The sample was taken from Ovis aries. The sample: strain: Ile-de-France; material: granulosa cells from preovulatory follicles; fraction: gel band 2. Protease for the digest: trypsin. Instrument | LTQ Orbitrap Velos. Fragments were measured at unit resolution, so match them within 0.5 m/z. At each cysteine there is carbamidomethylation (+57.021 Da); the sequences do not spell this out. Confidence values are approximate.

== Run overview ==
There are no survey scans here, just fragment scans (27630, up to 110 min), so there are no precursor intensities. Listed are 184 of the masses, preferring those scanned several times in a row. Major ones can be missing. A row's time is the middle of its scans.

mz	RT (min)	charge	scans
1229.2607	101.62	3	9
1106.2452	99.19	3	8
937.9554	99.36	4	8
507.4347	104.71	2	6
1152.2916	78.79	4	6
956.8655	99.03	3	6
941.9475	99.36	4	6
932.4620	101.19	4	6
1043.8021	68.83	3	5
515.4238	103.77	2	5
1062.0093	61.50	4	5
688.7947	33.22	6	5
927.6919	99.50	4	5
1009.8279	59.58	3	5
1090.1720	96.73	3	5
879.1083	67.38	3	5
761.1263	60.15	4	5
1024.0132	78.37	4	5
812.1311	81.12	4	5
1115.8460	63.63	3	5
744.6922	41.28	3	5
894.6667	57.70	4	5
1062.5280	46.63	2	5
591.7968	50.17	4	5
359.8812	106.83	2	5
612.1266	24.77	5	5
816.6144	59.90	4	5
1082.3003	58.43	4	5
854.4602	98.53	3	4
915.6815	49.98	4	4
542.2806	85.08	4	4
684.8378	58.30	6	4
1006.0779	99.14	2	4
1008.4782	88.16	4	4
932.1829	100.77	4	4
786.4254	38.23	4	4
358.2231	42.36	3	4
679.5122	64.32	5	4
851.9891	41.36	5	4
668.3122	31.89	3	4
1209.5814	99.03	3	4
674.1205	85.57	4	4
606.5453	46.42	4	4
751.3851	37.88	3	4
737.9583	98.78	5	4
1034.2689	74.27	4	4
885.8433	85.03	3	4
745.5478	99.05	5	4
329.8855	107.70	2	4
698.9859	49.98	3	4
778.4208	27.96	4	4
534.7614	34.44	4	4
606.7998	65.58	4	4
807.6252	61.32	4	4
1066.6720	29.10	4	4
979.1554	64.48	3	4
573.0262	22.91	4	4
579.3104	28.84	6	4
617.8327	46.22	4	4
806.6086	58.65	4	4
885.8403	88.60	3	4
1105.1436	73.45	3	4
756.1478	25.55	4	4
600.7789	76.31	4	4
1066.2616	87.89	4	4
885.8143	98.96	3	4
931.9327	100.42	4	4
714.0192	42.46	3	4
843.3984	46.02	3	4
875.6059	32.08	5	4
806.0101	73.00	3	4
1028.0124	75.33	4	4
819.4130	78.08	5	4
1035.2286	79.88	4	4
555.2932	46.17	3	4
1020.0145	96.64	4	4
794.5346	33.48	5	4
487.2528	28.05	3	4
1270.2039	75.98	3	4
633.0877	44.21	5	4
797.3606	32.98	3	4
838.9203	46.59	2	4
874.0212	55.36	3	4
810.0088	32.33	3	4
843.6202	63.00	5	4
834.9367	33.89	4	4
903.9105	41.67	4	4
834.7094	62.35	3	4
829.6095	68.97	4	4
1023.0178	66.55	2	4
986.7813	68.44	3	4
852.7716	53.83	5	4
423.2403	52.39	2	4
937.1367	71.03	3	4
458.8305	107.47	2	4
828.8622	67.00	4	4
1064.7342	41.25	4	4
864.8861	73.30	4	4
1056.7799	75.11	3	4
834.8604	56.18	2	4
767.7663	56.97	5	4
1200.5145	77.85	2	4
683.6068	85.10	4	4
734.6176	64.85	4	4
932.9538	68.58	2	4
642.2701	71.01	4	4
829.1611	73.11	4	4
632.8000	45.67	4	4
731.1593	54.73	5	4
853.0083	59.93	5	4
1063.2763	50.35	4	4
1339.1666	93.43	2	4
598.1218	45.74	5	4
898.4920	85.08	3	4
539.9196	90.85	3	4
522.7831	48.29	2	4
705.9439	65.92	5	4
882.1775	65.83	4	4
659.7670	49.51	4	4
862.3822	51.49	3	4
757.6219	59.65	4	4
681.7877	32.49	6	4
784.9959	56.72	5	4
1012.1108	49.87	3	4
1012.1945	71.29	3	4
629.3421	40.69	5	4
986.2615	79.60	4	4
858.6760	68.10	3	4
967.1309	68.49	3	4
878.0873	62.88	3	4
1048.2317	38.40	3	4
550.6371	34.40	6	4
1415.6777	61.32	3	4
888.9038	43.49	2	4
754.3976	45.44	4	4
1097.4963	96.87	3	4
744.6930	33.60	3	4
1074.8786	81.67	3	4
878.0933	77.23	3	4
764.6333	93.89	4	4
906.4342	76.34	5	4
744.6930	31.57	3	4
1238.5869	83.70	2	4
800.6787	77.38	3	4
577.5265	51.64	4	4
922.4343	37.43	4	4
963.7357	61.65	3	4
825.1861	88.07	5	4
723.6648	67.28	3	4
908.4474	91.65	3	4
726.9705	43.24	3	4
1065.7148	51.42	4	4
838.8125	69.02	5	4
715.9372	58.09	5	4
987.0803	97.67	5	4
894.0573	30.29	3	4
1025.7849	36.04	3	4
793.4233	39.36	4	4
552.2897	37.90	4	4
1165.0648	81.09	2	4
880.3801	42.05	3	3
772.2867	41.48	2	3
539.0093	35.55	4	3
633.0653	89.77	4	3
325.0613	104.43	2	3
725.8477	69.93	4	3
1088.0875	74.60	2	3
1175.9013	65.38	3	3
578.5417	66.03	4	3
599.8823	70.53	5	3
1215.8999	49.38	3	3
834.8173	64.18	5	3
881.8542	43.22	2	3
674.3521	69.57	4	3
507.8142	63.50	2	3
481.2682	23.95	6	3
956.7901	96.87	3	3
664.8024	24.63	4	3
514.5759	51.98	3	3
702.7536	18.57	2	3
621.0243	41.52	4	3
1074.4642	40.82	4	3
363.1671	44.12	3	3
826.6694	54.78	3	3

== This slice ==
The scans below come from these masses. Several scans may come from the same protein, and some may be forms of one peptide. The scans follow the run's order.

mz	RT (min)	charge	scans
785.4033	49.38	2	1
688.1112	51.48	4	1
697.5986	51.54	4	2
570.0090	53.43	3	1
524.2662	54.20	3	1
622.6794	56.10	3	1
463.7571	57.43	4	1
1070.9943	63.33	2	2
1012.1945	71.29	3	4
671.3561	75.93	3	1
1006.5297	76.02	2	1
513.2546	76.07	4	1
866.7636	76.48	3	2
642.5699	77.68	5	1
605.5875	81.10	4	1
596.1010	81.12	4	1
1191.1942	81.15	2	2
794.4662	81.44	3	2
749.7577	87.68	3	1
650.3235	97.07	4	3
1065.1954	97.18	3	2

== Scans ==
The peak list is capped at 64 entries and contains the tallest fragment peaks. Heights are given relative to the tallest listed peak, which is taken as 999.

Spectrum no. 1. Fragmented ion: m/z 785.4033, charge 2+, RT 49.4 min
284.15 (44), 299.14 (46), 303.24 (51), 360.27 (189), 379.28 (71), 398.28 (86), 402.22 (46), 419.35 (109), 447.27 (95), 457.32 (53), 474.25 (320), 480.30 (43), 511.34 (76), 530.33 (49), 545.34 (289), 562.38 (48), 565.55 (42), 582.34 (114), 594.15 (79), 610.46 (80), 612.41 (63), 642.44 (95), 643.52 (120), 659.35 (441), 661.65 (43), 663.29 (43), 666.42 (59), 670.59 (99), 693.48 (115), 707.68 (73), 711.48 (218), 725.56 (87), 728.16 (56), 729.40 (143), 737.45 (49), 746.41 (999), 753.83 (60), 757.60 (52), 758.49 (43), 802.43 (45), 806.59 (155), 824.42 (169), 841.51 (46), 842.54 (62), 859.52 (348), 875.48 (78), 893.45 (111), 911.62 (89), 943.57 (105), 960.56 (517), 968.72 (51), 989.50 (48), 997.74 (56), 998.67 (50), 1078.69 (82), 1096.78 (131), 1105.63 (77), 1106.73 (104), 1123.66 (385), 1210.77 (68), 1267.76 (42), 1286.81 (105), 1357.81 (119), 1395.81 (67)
Candidate sequences: {"LVAYYTLSNANGQR": 0.99}
Labelled peaks: y2 303.24, y3 360.27, y4 474.25, y5 545.34, y6 659.35, y7 746.41, y8 859.52, y9 960.56, y10 1123.66, y10^2 562.38, y11 1286.81, y12 1357.81, b3 284.15, b4 447.27, b5 610.46, b6 711.48, b7 824.42, b8 911.62, b10 1096.78, b11 1210.77, b12 1267.76, b13 1395.81, y4-17 457.32, y6-17 642.44, y8-18 841.51, y8-17 842.54, y9-17 943.57, y10-18 1105.63, y12-18^2 670.59, b6-18 693.48, b7-18 806.59, b8-18 893.45, b10-18 1078.69, a4 419.35, a5 582.34

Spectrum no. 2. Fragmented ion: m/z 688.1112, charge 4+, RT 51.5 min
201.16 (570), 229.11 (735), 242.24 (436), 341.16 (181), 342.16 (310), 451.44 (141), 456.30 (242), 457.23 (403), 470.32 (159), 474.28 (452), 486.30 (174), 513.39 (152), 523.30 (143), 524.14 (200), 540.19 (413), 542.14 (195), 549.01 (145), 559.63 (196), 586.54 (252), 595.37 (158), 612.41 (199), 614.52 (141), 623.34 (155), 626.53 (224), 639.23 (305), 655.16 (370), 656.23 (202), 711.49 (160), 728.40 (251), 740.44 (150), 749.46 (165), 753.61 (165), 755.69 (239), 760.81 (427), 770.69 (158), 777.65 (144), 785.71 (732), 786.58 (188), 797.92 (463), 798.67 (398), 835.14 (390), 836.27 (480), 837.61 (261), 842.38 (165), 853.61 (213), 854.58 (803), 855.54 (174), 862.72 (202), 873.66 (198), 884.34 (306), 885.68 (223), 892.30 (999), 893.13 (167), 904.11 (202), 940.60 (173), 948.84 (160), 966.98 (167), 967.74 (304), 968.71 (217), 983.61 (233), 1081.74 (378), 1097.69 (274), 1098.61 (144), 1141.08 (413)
Candidate sequences: {"VELKPGETLNVNFHLRTDPDQQAK": 0.99}
Labelled peaks: y4 474.28, y10^2 586.54, y11^2 655.16, y12^2 728.40, y12^3 486.30, y13^2 785.71, y13^3 524.14, y14^2 835.14, y15^2 892.30, y15^3 595.37, y16^2 948.84, y20^3 760.81, y23^3 884.34, b2 229.11, b3 342.16, b4 470.32, b7 753.61, b8 854.58, b9 967.74, b10 1081.74, y4-18 456.30, a2 201.16, b15-18^2 or b8-17 837.61, b8 iso1 855.54, b9 iso1 968.71

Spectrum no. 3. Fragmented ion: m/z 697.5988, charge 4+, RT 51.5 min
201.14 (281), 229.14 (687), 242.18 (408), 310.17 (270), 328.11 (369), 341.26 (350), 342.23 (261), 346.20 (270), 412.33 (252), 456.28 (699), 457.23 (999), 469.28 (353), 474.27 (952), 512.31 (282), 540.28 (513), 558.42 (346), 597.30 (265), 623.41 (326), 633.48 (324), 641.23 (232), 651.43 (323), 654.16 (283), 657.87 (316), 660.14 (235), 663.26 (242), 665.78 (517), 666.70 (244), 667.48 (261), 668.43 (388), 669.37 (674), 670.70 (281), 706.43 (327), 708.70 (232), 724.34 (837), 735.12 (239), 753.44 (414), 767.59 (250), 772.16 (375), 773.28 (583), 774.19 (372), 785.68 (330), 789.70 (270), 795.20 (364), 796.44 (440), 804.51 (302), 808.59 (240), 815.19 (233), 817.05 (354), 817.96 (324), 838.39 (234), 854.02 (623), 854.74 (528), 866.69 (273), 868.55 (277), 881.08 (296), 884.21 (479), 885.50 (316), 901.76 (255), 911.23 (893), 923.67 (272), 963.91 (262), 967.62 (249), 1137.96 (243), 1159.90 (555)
Compared with scan 2, the neutral mass is about 37.95 Da heavier. Shared peaks include that scan's b2, b7 and y4. Moved by the same mass, divided by the ion's charge: scan 2's y13^2 to 804.51, y14^2 to 854.02, y15^2 to 911.23.
Candidate sequences: {"VELKPGETLNVNFHLRTDPDQQAK + a calcium ion in place of two protons (+37.947 Da) (site open)": 0.90}
Labelled peaks: y3 346.20, y4 474.27, y6 724.34, y13^2 804.51, y14^2 854.02, y15^2 911.23, y20^2 1159.90, b2 229.14, b7 753.44, y4-18 456.28, a2 or y2-17 201.14, y16^2 or b9 967.62

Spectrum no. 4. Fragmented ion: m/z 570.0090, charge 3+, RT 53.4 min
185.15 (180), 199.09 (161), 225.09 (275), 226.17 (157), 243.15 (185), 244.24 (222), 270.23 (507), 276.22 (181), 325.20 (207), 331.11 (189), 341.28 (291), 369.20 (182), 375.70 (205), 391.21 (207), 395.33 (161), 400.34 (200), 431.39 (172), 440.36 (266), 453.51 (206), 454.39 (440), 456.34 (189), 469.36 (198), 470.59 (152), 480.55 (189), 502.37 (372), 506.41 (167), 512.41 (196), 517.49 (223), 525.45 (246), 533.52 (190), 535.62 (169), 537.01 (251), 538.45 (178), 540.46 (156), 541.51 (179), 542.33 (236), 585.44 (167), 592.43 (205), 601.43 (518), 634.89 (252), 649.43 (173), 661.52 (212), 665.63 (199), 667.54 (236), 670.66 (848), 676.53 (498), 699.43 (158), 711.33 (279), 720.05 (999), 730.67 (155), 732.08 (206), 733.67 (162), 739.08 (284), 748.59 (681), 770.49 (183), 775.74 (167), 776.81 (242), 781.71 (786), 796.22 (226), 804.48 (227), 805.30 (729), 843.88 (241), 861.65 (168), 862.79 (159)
Candidate sequences: {"VGLVAVDKGVFVLNKK + a sodium ion in place of a proton (+21.982 Da) (site open)": 0.90}
Labelled peaks: y4 502.37, y5 601.43, y6 748.59, y10^2 585.44, y11^2 634.89, y12^2 670.66, y13^2 720.05, y15^2 805.30, b3 270.23, b4 369.20, b5 440.36, b7 676.53, b8 804.48, b9^2 431.39, b15^2 781.71, a4 341.28

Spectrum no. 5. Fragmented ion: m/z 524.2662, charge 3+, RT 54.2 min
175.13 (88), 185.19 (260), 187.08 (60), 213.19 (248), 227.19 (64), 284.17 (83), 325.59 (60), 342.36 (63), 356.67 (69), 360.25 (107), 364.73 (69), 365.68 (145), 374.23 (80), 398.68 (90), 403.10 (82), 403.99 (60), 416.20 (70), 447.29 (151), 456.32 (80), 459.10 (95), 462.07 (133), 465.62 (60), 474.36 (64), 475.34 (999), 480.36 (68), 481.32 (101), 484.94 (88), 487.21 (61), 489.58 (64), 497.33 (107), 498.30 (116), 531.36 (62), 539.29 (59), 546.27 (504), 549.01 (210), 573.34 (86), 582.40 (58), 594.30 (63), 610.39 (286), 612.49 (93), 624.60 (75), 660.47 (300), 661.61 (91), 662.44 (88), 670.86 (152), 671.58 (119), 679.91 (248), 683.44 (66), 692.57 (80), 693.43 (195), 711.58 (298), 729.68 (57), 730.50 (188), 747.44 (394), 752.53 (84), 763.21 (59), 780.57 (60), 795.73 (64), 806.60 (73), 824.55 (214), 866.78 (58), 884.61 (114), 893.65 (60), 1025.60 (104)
Compared with scan 1, the neutral mass is about 0.98 Da heavier. The peaks in common include scan 1's b3, b4, b5, b6, b7 and y3.
Candidate sequences: {"LVAYYTLSNAN(+0.98)GQR": 0.98}
Labelled peaks: y1 175.13, y3 360.25, y4 475.34, y5 546.27, y6 660.47, y7 747.44, y7^2 374.23, y9^2 481.32, y12^2 679.91, y13^2 729.68, b2 213.19, b3 284.17, b4 447.29, b5 610.39, b6 711.58, b7 824.55, b8^2 456.32, b9 1025.60, b10^2 549.01, y12-18^2 670.86, b6-18 693.43, b7-18 806.60, a2 185.19, a5 582.40, a6 683.44, y6 iso1 661.61

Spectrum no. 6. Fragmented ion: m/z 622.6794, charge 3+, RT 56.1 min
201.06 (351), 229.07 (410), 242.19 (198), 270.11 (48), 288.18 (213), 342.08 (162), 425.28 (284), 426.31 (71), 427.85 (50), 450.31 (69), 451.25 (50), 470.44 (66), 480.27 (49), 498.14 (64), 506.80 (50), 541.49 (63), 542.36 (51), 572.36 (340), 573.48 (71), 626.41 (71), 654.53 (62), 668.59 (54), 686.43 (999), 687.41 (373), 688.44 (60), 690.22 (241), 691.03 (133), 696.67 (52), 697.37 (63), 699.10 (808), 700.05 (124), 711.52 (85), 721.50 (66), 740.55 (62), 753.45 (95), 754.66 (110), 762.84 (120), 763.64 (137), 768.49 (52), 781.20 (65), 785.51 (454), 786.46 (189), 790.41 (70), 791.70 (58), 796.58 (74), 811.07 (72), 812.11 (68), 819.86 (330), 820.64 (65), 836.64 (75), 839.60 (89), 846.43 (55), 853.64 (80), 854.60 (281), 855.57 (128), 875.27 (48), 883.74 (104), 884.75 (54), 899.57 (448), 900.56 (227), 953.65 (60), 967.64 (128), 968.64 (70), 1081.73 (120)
Against scan 2, the neutral mass is about 883.40 Da lighter. Recurring here: scan 2's b2, b4, b7, b8, b9 and b10. Shifted by that mass, divided by the ion's charge: that scan's y15^2 to 450.31 (y7^2 here), y16^2 to 506.80 (y8^2 here).
Candidate sequences: {"VELKPGETLNVNFHLR": 0.99}
Labelled peaks: y2 288.18, y3 425.28, y4 572.36, y5 686.43, y6 785.51, y7 899.57, y7^2 450.31, y8^2 506.80, y12^2 699.10, y13^2 762.84, y14^2 819.86, b2 229.07, b4 470.44, b7 753.45, b8 854.60, b8^2 427.85, b9 967.64, b10 1081.73, b10^2 541.49, b13^2 721.50, b15^2 846.43, y6-17 768.49, a2 201.06, y3 iso1 426.31, y4 iso1 573.48, y5 iso1 687.41, y6 iso1 786.46, b8 iso1 855.57, y7 iso1 900.56, b9 iso1 968.64

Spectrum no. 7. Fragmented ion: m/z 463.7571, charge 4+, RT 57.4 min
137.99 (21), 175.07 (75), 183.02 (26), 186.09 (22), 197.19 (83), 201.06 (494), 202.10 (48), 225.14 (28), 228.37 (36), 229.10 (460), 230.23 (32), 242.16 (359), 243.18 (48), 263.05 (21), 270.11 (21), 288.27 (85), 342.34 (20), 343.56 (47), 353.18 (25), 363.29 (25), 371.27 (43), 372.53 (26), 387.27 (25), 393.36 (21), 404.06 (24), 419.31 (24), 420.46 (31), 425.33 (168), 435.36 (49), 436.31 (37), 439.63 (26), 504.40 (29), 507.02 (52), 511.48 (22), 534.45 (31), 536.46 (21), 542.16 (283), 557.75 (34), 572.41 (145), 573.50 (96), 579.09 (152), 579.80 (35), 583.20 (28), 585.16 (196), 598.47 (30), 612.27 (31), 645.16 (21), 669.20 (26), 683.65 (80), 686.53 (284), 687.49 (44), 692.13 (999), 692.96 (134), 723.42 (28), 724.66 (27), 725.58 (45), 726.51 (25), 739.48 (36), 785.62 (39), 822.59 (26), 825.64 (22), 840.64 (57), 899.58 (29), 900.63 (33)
Candidate sequences: {"VELKPGDTLNVNFHLR": 0.99}
Labelled peaks: y1 175.07, y2 288.27, y3 425.33, y4 572.41, y5 686.53, y6 785.62, y7 899.58, y8^2 507.02, y12^2 692.13, y14^3 542.16, y15^3 585.16, b2 229.10, b3 342.34, b7 739.48, b8 840.64, b10^2 534.45, a2 201.06, y5 iso1 687.49

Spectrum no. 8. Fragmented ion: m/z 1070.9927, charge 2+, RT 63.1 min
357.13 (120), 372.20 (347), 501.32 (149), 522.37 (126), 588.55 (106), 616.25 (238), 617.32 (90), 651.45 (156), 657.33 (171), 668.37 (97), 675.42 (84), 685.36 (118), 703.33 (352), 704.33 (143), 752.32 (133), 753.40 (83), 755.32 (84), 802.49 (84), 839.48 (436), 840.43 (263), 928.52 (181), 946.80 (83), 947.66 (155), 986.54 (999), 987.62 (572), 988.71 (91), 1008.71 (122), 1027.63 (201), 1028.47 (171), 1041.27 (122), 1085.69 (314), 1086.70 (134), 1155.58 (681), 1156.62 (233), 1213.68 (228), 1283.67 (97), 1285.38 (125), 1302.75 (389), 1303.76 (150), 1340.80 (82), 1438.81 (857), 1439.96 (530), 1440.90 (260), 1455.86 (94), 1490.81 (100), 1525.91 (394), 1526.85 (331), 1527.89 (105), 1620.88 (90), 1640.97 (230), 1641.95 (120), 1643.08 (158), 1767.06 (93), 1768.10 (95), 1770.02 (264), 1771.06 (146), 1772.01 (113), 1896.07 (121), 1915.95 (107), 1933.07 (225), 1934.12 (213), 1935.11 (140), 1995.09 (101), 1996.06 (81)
Candidate sequences: {"AHYEDSPQQVFSTEFEVK": 0.99}
Labelled peaks: y4 522.37, y5 651.45, y6 752.32, y7 839.48, y8 986.54, y9 1085.69, y10 1213.68, y12 1438.81, y13 1525.91, y14 1640.97, y15 1770.02, y16 1933.07, b3 372.20, b4 501.32, b5 616.25, b6 703.33, b8 928.52, b10 1155.58, b11 1302.75, b13 1490.81, b15 1767.06, b16 1896.07, b17 1995.09, y16-17 1915.95, b6-18 685.36, a6 675.42, b5 iso1 617.32, b6 iso1 704.33, y6 iso1 753.40, y7 iso1 840.43, y8 iso1 987.62, y9 iso1 1086.70, b10 iso1 1156.62, b11 iso1 1303.76, y12 iso1 1439.96, y13 iso1 1526.85, y14 iso1 1641.95, b15 iso1 1768.10, y15 iso1 1771.06, y16 iso1 1934.12, b17 iso1 1996.06

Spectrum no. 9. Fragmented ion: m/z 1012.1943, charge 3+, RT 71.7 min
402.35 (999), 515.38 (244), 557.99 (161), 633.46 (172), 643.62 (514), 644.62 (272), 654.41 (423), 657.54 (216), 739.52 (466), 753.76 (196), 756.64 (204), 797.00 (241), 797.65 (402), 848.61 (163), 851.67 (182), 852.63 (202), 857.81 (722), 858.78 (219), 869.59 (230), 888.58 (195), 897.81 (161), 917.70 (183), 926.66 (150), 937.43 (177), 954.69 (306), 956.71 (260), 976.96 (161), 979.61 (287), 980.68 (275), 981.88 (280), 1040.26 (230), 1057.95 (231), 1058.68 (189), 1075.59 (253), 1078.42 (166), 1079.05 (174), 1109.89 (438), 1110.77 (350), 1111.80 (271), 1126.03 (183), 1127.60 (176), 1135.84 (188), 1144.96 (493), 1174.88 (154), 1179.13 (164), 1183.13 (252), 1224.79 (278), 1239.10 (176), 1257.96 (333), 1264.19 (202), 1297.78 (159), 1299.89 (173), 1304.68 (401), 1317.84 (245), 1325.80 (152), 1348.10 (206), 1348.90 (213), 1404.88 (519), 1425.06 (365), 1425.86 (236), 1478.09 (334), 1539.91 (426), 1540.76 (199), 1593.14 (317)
Candidate sequences: {"QVLSNENTQLNSNN(+0.98)GYLSTVTIKIPASK": 0.95}
Labelled peaks: y4 402.35, y5 515.38, y6 643.62, y7 756.64, y8 857.81, y9 956.71, y10 1057.95, y11 1144.96, y12 1257.96, y14 1478.09, y14^2 739.52, y15 1593.14, y15^2 797.00, y17^2 897.81, y18^2 954.69, y21^2 1126.03, y25^2 1348.10, b10 1127.60, b19^2 1040.26, b6-17 654.41, b8-17 869.59, b11-17 1224.79, y6 iso1 644.62, y8 iso1 858.78

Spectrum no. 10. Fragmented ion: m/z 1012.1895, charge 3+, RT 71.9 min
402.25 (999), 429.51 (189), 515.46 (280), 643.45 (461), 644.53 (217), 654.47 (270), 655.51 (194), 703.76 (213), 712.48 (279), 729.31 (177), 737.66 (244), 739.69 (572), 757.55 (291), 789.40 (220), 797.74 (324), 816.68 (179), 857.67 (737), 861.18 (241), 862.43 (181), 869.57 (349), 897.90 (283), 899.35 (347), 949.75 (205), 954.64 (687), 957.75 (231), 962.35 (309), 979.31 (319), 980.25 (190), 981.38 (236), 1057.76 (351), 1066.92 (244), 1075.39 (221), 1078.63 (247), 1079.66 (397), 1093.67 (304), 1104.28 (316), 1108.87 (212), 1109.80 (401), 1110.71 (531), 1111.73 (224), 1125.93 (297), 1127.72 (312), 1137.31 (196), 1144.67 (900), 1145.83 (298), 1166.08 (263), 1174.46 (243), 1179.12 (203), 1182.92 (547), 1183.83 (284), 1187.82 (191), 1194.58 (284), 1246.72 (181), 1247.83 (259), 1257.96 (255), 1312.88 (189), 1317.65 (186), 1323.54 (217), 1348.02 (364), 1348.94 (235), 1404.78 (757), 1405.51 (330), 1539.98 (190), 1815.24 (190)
Same precursor as scan 9 and at about the same time. The peaks in common include scan 9's y10, y11, y12, y14^2, y17^2, y18^2, y21^2 and y25^2.
Candidate sequences: {"QVLSNENTQLNSNN(+0.98)GYLSTVTIKIPASK": 0.80, "QVLSNENTQLNSN(+0.98)NGYLSTVTIKIPASK": 0.10, "QVLSNENTQLN(+0.98)SNNGYLSTVTIKIPASK": 0.05}
Labelled peaks for the leading candidate: y4 402.25, y5 515.46, y6 643.45, y8 857.67, y8^2 429.51, y10 1057.76, y11 1144.67, y12 1257.96, y14^2 739.69, y17^2 897.90, y18^2 954.64, y20^2 1075.39, y21^2 1125.93, y22^2 1182.92, y25^2 1348.02, b10 1127.72, b24^2 1317.65, b22-18^2 1187.82, y6 iso1 644.53, y11 iso1 1145.83

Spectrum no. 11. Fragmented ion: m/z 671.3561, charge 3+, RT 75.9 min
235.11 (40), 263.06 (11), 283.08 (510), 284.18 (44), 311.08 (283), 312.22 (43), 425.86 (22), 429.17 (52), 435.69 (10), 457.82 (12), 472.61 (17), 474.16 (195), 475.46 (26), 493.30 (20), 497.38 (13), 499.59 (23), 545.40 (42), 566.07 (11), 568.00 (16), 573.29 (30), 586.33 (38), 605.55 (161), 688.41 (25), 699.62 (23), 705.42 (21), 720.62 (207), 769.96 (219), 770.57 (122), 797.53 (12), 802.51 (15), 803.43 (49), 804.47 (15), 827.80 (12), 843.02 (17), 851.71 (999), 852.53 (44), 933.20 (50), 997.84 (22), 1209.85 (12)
Candidate sequences: {"FYYVDDPDGLKINIIAR": 0.99}
Labelled peaks: y5 586.33, y6 699.62, y9 997.84, y11 1209.85, y11^2 605.55, y13^2 720.62, y14^2 769.96, y15^2 851.71, y16^2 933.20, b2 311.08, b3 474.16, b4 573.29, b5 688.41, b6 803.43, a2 283.08, a4 545.40, b6 iso1 804.47

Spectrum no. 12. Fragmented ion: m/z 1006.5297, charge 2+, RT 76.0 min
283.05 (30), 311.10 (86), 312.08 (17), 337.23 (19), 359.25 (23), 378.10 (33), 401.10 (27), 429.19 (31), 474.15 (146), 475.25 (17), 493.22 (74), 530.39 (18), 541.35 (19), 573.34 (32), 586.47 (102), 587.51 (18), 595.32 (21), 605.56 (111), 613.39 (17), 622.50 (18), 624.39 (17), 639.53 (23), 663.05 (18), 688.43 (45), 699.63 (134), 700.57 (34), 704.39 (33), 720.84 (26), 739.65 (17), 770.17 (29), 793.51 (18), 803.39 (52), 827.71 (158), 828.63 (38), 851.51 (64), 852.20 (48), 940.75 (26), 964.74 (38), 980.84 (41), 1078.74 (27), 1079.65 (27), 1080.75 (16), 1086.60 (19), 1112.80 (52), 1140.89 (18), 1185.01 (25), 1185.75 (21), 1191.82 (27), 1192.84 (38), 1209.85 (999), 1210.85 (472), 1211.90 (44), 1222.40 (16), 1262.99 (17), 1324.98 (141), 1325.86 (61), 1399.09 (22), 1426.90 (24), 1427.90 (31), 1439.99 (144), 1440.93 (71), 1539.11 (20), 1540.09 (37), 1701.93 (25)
Same neutral mass as scan 11, in a different charge state and at about the same time. Recurring here: that scan's b5, b6, y5, y6, y11, y11^2, y14^2 and y15^2.
Candidate sequences: {"FYYVDDPDGLKINIIAR": 0.99}
Labelled peaks: y3 359.25, y5 586.47, y6 699.63, y7 827.71, y8 940.75, y10 1112.80, y11 1209.85, y11^2 605.56, y12 1324.98, y13 1439.99, y14 1539.11, y14^2 770.17, y15 1701.93, y15^2 851.51, b2 311.10, b3 474.15, b4 573.34, b5 688.43, b6 803.39, b10 1185.75, b12 1426.90, y9-17 980.84, y11-18 1191.82, y11-17 1192.84, b3 iso1 475.25, y5 iso1 587.51, y6 iso1 700.57, y7 iso1 828.63, y11 iso1 1210.85, y12 iso1 1325.86, y13 iso1 1440.93

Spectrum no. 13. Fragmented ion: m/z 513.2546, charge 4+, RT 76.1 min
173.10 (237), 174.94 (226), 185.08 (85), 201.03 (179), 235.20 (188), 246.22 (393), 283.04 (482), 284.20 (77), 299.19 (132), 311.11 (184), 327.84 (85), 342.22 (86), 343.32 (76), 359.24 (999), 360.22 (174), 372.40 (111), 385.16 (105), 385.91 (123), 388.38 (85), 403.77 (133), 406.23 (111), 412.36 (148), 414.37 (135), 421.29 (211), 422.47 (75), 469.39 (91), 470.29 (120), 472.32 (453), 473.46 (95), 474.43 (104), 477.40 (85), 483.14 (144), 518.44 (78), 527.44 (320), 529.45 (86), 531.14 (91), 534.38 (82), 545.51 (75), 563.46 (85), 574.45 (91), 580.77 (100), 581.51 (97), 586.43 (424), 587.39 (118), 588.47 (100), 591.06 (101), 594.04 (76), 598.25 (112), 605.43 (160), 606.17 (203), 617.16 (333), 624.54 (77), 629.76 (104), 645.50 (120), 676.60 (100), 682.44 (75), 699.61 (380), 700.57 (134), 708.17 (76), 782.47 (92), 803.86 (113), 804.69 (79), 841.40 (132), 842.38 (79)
Relative to scan 11, the neutral mass is about 37.94 Da heavier. Shared peaks include scan 11's b2, y5, y6 and y11^2. Moved by the same mass: scan 11's b6 to 841.40.
Candidate sequences: {"FYYVDDPDGLKINIIAR plus a calcium ion in place of two protons (+37.947 Da), site not determined": 0.90}
Labelled peaks: y2 246.22, y3 359.24, y4 472.32, y5 586.43, y6 699.61, y7^2 414.37, y11^2 605.43, b2 311.11, b6 841.40, b8^2 527.44, b11^2 676.60, y3-17 342.22, y6-17 682.44, b5-18 708.17, b8-18^2 518.44, a2 283.04, y3 iso1 360.22, y4 iso1 473.46, y5 iso1 587.39, y6 iso1 700.57, b6 iso1 842.38

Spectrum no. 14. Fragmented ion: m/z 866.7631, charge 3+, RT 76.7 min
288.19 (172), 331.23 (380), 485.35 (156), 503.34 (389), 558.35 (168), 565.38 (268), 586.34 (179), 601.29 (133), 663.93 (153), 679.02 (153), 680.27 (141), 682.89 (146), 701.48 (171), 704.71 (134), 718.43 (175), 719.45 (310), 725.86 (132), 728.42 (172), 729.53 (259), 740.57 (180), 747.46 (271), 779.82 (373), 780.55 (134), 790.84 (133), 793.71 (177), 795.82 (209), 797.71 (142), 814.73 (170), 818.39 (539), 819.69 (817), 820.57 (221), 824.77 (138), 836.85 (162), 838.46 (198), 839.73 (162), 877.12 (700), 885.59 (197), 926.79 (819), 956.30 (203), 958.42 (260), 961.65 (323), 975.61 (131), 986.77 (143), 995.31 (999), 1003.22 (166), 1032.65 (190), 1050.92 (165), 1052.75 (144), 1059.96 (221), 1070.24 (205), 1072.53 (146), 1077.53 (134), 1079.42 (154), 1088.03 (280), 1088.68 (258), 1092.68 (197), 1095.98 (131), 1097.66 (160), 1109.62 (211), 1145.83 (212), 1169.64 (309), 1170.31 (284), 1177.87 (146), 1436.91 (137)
Candidate sequences: {"FLYGEHVDGTAFVIFGVQDGDRR": 0.99}
Labelled peaks: y2 331.23, y4 503.34, y13^2 740.57, y14^2 790.84, y15^2 819.69, y16^2 877.12, y17^2 926.79, y18^2 995.31, y18^3 663.93, y19^2 1059.96, y20^2 1088.03, y21^2 1169.64, b6 747.46, b8 961.65, b13 1436.91, y4-18 485.35, y5-17 601.29, y6-18 728.42, y8-17 885.59, y9-17 1032.65, b6-18 or y6-17 729.53

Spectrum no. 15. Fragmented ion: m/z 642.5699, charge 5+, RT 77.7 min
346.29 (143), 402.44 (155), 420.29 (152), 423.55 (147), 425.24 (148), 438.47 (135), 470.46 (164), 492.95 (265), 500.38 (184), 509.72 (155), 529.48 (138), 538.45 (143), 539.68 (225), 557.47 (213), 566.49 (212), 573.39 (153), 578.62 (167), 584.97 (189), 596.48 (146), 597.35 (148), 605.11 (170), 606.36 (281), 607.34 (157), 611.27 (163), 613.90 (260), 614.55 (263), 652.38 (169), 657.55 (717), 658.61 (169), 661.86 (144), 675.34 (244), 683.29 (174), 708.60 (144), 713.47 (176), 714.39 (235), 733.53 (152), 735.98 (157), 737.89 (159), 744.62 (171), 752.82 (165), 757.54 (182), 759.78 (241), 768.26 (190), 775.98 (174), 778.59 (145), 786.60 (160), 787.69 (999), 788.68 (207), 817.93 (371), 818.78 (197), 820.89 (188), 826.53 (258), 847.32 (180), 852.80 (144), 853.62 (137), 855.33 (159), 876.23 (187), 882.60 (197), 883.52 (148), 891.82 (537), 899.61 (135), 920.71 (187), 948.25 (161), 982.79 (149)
Candidate sequences: {"VFTVDHKLLPVGQTVFISIETPDGVLVKR selected as M+1": 0.99}
Labelled peaks: y3 402.44, y5 614.55, y7 786.60, y12^2 657.55, y14^2 787.69, b15^2 817.93, b16^2 891.82, b17^2 948.25

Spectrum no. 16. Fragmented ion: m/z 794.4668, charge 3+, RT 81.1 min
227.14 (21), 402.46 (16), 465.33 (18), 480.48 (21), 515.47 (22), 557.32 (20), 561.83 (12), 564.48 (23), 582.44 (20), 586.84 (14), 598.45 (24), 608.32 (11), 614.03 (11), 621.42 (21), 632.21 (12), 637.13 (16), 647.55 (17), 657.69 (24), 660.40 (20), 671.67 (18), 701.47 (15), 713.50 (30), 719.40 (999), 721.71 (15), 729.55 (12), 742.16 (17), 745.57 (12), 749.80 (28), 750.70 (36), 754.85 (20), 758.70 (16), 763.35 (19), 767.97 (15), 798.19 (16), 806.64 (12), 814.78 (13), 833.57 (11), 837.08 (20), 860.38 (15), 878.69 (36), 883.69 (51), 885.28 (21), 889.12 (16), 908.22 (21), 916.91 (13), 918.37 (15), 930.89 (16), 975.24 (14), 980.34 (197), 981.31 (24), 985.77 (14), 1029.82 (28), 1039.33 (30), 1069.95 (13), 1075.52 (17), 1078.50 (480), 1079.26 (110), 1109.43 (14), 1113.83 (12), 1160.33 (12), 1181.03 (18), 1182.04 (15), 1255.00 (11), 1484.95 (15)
Candidate sequences: {"LLPVGQTVFISIETPDGVLVKR": 0.99}
Labelled peaks: y4 515.47, y8 883.69, y12^2 657.69, y18^2 980.34, y19^2 1029.82, y20^2 1078.50, y20^3 719.40, b2 227.14, b5 480.48, y16-18^2 878.69

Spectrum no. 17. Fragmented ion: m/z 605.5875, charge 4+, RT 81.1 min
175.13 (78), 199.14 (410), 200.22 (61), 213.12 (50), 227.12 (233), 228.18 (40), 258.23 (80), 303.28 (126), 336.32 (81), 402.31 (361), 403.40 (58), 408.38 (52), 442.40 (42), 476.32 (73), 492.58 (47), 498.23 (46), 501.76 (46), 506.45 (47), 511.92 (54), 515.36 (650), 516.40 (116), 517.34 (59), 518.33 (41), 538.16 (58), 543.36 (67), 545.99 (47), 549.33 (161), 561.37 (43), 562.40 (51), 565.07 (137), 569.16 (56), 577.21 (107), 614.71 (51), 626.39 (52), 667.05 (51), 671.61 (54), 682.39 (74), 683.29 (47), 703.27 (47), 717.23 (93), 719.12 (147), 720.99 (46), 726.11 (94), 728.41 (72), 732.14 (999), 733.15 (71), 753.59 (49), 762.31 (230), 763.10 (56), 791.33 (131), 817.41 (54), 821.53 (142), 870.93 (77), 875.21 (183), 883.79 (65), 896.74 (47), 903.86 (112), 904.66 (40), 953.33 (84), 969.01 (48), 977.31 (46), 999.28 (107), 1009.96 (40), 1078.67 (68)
Against scan 16, this peptide measures about 37.94 Da heavier. Recurring here: scan 16's b2 and y4. Moved by the same mass, divided by the ion's charge: scan 16's y18^2 to 999.28.
Candidate sequences: {"LLPVGQTVFISIETPDGVLVKR, carrying a calcium ion in place of two protons (+37.947 Da) at an undetermined site": 0.90}
Labelled peaks: y1 175.13, y2 303.28, y3 402.31, y4 515.36, y4^2 258.23, y6 671.61, y6^2 336.32, y18^2 999.28, b2 227.12, b15^2 817.41, b16^2 875.21, b17^2 903.86, b18^2 953.33, a2 199.14, y3 iso1 403.40, y4 iso1 516.40

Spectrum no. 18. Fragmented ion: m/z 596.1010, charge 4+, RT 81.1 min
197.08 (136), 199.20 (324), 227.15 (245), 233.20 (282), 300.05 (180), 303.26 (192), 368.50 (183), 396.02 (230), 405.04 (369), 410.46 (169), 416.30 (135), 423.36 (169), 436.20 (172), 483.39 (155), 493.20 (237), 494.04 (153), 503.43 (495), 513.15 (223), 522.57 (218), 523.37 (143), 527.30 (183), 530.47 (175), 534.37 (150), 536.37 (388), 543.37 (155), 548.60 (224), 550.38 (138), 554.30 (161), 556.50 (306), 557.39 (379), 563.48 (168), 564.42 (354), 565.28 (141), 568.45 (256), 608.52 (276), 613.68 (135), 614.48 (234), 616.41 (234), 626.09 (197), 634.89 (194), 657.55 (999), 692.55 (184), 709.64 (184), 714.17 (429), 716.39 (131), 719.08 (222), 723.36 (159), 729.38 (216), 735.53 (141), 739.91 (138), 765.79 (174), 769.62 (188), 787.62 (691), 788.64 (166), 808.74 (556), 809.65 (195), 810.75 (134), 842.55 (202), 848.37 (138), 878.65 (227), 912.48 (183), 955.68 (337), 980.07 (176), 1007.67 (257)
The same neutral mass as scan 16, at another charge and at about the same time. Shared peaks include that scan's b2, y12^2 and y18^2.
Candidate sequences: {"LLPVGQTVFISIETPDGVLVKR": 0.99}
Labelled peaks: y2 303.26, y5 614.48, y10^2 557.39, y12^2 657.55, y13^2 714.17, y14^2 787.62, y18^2 980.07, b2 227.15, b4 423.36, b6 608.52, b7 709.64, b8 808.74, b8^2 405.04, b9 955.68, b7-17 692.55, a2 199.20, b12^2 or y17^3 634.89, b8 iso1 809.65

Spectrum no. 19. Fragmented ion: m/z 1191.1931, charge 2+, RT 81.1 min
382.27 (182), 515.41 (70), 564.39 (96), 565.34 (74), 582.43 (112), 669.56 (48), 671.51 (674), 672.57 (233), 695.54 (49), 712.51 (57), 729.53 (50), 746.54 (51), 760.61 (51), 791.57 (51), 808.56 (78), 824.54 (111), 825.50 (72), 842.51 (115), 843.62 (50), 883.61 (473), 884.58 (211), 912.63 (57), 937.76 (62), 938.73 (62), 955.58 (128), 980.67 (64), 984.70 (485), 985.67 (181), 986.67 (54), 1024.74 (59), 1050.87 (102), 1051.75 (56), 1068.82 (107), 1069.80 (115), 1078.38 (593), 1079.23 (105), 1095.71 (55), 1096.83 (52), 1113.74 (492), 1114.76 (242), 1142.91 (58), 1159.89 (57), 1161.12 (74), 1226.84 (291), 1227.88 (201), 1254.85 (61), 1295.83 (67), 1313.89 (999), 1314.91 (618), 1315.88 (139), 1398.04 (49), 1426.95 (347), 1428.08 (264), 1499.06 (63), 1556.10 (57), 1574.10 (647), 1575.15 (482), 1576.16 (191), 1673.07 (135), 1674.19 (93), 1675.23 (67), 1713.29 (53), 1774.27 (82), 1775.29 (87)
The same neutral mass as scan 16, at another charge and at about the same time. The peaks in common include that scan's y4, y8 and y20^2.
Candidate sequences: {"LLPVGQTVFISIETPDGVLVKR": 0.99}
Labelled peaks: y4 515.41, y6 671.51, y8 883.61, y9 984.70, y10 1113.74, y11 1226.84, y12 1313.89, y13 1426.95, y14 1574.10, y15 1673.07, y16 1774.27, y20^2 1078.38, b8 808.56, b9 955.58, b10 1068.82, b13 1398.04, b14 1499.06, y10-18 1095.71, y12-18 1295.83, y14-18 1556.10, b8-17 791.57, b9-18 937.76, b10-18 1050.87, y6 iso1 672.57, y8 iso1 884.58, y9 iso1 985.67, y10 iso1 1114.76, y11 iso1 1227.88, y12 iso1 1314.91, y13 iso1 1428.08, y14 iso1 1575.15, y15 iso1 1674.19, y16 iso1 1775.29

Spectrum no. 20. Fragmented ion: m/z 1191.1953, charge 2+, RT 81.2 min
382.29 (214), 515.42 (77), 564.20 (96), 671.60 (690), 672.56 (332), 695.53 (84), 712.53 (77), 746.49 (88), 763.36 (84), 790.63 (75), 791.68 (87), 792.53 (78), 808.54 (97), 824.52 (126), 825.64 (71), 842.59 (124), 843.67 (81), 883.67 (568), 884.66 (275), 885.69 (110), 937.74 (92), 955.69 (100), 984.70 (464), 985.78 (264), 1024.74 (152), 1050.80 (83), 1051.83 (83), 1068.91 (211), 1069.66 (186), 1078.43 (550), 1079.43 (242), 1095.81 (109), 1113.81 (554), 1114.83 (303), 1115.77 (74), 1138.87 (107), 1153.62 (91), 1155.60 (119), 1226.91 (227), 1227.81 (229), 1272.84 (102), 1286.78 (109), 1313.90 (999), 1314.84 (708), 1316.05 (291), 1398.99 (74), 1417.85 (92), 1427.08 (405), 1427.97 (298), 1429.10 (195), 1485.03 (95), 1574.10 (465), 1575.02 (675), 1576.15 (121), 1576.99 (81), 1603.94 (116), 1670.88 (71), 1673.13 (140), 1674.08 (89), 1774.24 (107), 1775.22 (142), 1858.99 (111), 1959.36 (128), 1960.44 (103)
Same neutral mass as scan 16, in a different charge state and at about the same time. Recurring here: that scan's y4, y8 and y20^2.
Candidate sequences: {"LLPVGQTVFISIETPDGVLVKR": 0.99}
Labelled peaks: y4 515.42, y6 671.60, y8 883.67, y9 984.70, y10 1113.81, y11 1226.91, y12 1313.90, y13 1427.08, y14 1574.10, y15 1673.13, y16 1774.24, y18 1959.36, y20^2 1078.43, b8 808.54, b9 955.69, b10 1068.91, y10-18 1095.81, b8-18 790.63, b8-17 791.68, b9-18 937.74, b10-18 1050.80, b10-17 1051.83, b11-17 1138.87, y6 iso1 672.56, y8 iso1 884.66, y9 iso1 985.78, y10 iso1 1114.83, y12 iso1 1314.84, y13 iso1 1427.97, y15 iso1 1674.08, y16 iso1 1775.22, y18 iso1 1960.44

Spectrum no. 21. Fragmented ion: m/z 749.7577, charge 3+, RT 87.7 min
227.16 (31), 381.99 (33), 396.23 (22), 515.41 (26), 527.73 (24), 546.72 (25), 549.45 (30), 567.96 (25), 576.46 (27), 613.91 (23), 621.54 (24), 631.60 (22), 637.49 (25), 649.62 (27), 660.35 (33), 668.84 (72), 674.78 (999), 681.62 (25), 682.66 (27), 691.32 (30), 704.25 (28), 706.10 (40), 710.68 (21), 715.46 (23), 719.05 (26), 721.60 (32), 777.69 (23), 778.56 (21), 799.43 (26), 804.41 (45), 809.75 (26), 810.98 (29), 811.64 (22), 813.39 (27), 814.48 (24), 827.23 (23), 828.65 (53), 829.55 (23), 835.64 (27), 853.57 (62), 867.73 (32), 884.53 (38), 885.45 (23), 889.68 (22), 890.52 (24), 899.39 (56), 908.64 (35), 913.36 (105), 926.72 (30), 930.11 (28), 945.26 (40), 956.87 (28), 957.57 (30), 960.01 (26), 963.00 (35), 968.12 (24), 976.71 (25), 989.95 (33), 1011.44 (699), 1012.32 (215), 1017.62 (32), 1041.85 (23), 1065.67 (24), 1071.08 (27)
Candidate sequences: not identified

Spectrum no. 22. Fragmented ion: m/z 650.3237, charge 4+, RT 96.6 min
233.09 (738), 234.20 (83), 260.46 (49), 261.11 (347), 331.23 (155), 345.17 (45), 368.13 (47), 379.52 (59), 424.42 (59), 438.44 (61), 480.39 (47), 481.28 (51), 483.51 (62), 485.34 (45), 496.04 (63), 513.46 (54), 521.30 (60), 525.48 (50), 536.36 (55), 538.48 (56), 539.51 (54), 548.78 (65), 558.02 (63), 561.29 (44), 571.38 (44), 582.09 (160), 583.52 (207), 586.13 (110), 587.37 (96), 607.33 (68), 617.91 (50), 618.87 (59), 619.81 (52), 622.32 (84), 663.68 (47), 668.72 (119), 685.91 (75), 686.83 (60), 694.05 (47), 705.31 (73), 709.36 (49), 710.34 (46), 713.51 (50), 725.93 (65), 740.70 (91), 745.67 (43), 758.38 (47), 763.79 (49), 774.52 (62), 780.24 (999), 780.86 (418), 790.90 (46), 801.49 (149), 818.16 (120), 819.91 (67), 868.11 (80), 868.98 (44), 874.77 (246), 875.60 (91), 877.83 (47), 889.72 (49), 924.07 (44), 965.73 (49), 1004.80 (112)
The same neutral mass as scan 14, in a different charge state, but 20 min later. Shared peaks include scan 14's y2, y13^2 and y14^2.
Candidate sequences: {"FLYGEHVDGTAFVIFGVQDGDRR": 0.99}
Labelled peaks: y2 331.23, y10^2 582.09, y13^2 740.70, y14^2 790.90, y21^3 780.24, y22^3 818.16, b2 261.11, y11-18^2 622.32, y16-18^2 868.11, a2 233.09

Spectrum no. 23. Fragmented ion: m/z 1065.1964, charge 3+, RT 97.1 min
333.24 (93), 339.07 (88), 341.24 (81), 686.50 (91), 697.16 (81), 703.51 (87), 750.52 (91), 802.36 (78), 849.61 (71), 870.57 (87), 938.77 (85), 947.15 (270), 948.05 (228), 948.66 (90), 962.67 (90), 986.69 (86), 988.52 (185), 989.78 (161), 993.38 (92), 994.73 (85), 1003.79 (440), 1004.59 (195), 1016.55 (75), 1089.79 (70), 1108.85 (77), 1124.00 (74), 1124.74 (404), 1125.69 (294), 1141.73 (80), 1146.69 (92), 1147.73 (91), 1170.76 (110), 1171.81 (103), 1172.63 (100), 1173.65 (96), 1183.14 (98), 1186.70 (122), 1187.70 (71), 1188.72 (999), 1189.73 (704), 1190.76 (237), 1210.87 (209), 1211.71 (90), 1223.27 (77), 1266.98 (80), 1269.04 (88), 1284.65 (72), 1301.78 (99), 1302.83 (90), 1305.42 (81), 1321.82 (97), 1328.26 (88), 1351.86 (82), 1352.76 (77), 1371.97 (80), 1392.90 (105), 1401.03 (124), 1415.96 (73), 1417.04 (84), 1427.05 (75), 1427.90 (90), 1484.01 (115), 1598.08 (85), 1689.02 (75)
Candidate sequences: unidentified

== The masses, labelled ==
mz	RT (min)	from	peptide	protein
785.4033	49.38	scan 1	LVAYYTLSNANGQR	Complement C3 (A0A836AC75)
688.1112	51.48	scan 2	VELKPGETLNVNFHLRTDPDQQAK	Complement C3 (A0A836AC75)
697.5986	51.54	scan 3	VELKPGETLNVNFHLRTDPDQQAK plus a calcium ion in place of two protons (+37.947 Da), site not determined	Complement C3 (A0A836AC75)
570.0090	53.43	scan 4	VGLVAVDKGVFVLNKK and a sodium ion in place of a proton (+21.982 Da), position not fixed by the fragments	Complement C3 (A0A836AC75)
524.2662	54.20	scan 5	LVAYYTLSNAN(+0.98)GQR	Complement C3 (A0A836AC75)
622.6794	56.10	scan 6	VELKPGETLNVNFHLR	Complement C3 (A0A836AC75)
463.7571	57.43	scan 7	VELKPGDTLNVNFHLR	a variant or close relative of Complement C3 (A0A836AC75)
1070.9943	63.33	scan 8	AHYEDSPQQVFSTEFEVK	Complement C3 (A0A836AC75)
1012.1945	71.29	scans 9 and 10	QVLSNENTQLNSNN(+0.98)GYLSTVTIKIPASK	Complement C3 (A0A836AC75)
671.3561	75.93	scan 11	FYYVDDPDGLKINIIAR	Complement C3 (A0A836AC75)
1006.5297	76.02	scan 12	FYYVDDPDGLKINIIAR	Complement C3 (A0A836AC75)
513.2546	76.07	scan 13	FYYVDDPDGLKINIIAR with a calcium ion in place of two protons (+37.947 Da) (unlocalised)	Complement C3 (A0A836AC75)
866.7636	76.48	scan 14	FLYGEHVDGTAFVIFGVQDGDRR	Complement C3 (A0A836AC75)
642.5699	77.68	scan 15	VFTVDHKLLPVGQTVFISIETPDGVLVKR selected as M+1	Complement C3 (A0A836AC75)
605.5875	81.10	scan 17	LLPVGQTVFISIETPDGVLVKR with a calcium ion in place of two protons (+37.947 Da) (unlocalised)	Complement C3 (A0A836AC75)
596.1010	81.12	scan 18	LLPVGQTVFISIETPDGVLVKR	Complement C3 (A0A836AC75)
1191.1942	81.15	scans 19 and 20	LLPVGQTVFISIETPDGVLVKR	Complement C3 (A0A836AC75)
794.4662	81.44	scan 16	LLPVGQTVFISIETPDGVLVKR	Complement C3 (A0A836AC75)
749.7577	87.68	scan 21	not assigned	-
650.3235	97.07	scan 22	FLYGEHVDGTAFVIFGVQDGDRR	Complement C3 (A0A836AC75)
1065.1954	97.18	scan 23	not assigned	-

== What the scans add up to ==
- Scans 1, 2, 3, 4, 5, 6, 7, 8, 9, 10, 11, 12, 13, 14, 15, 16, 17, 18, 19, 20 and 22: 11 peptides of Complement C3 (JEQ12_016412, A0A836AC75) or of its close relatives.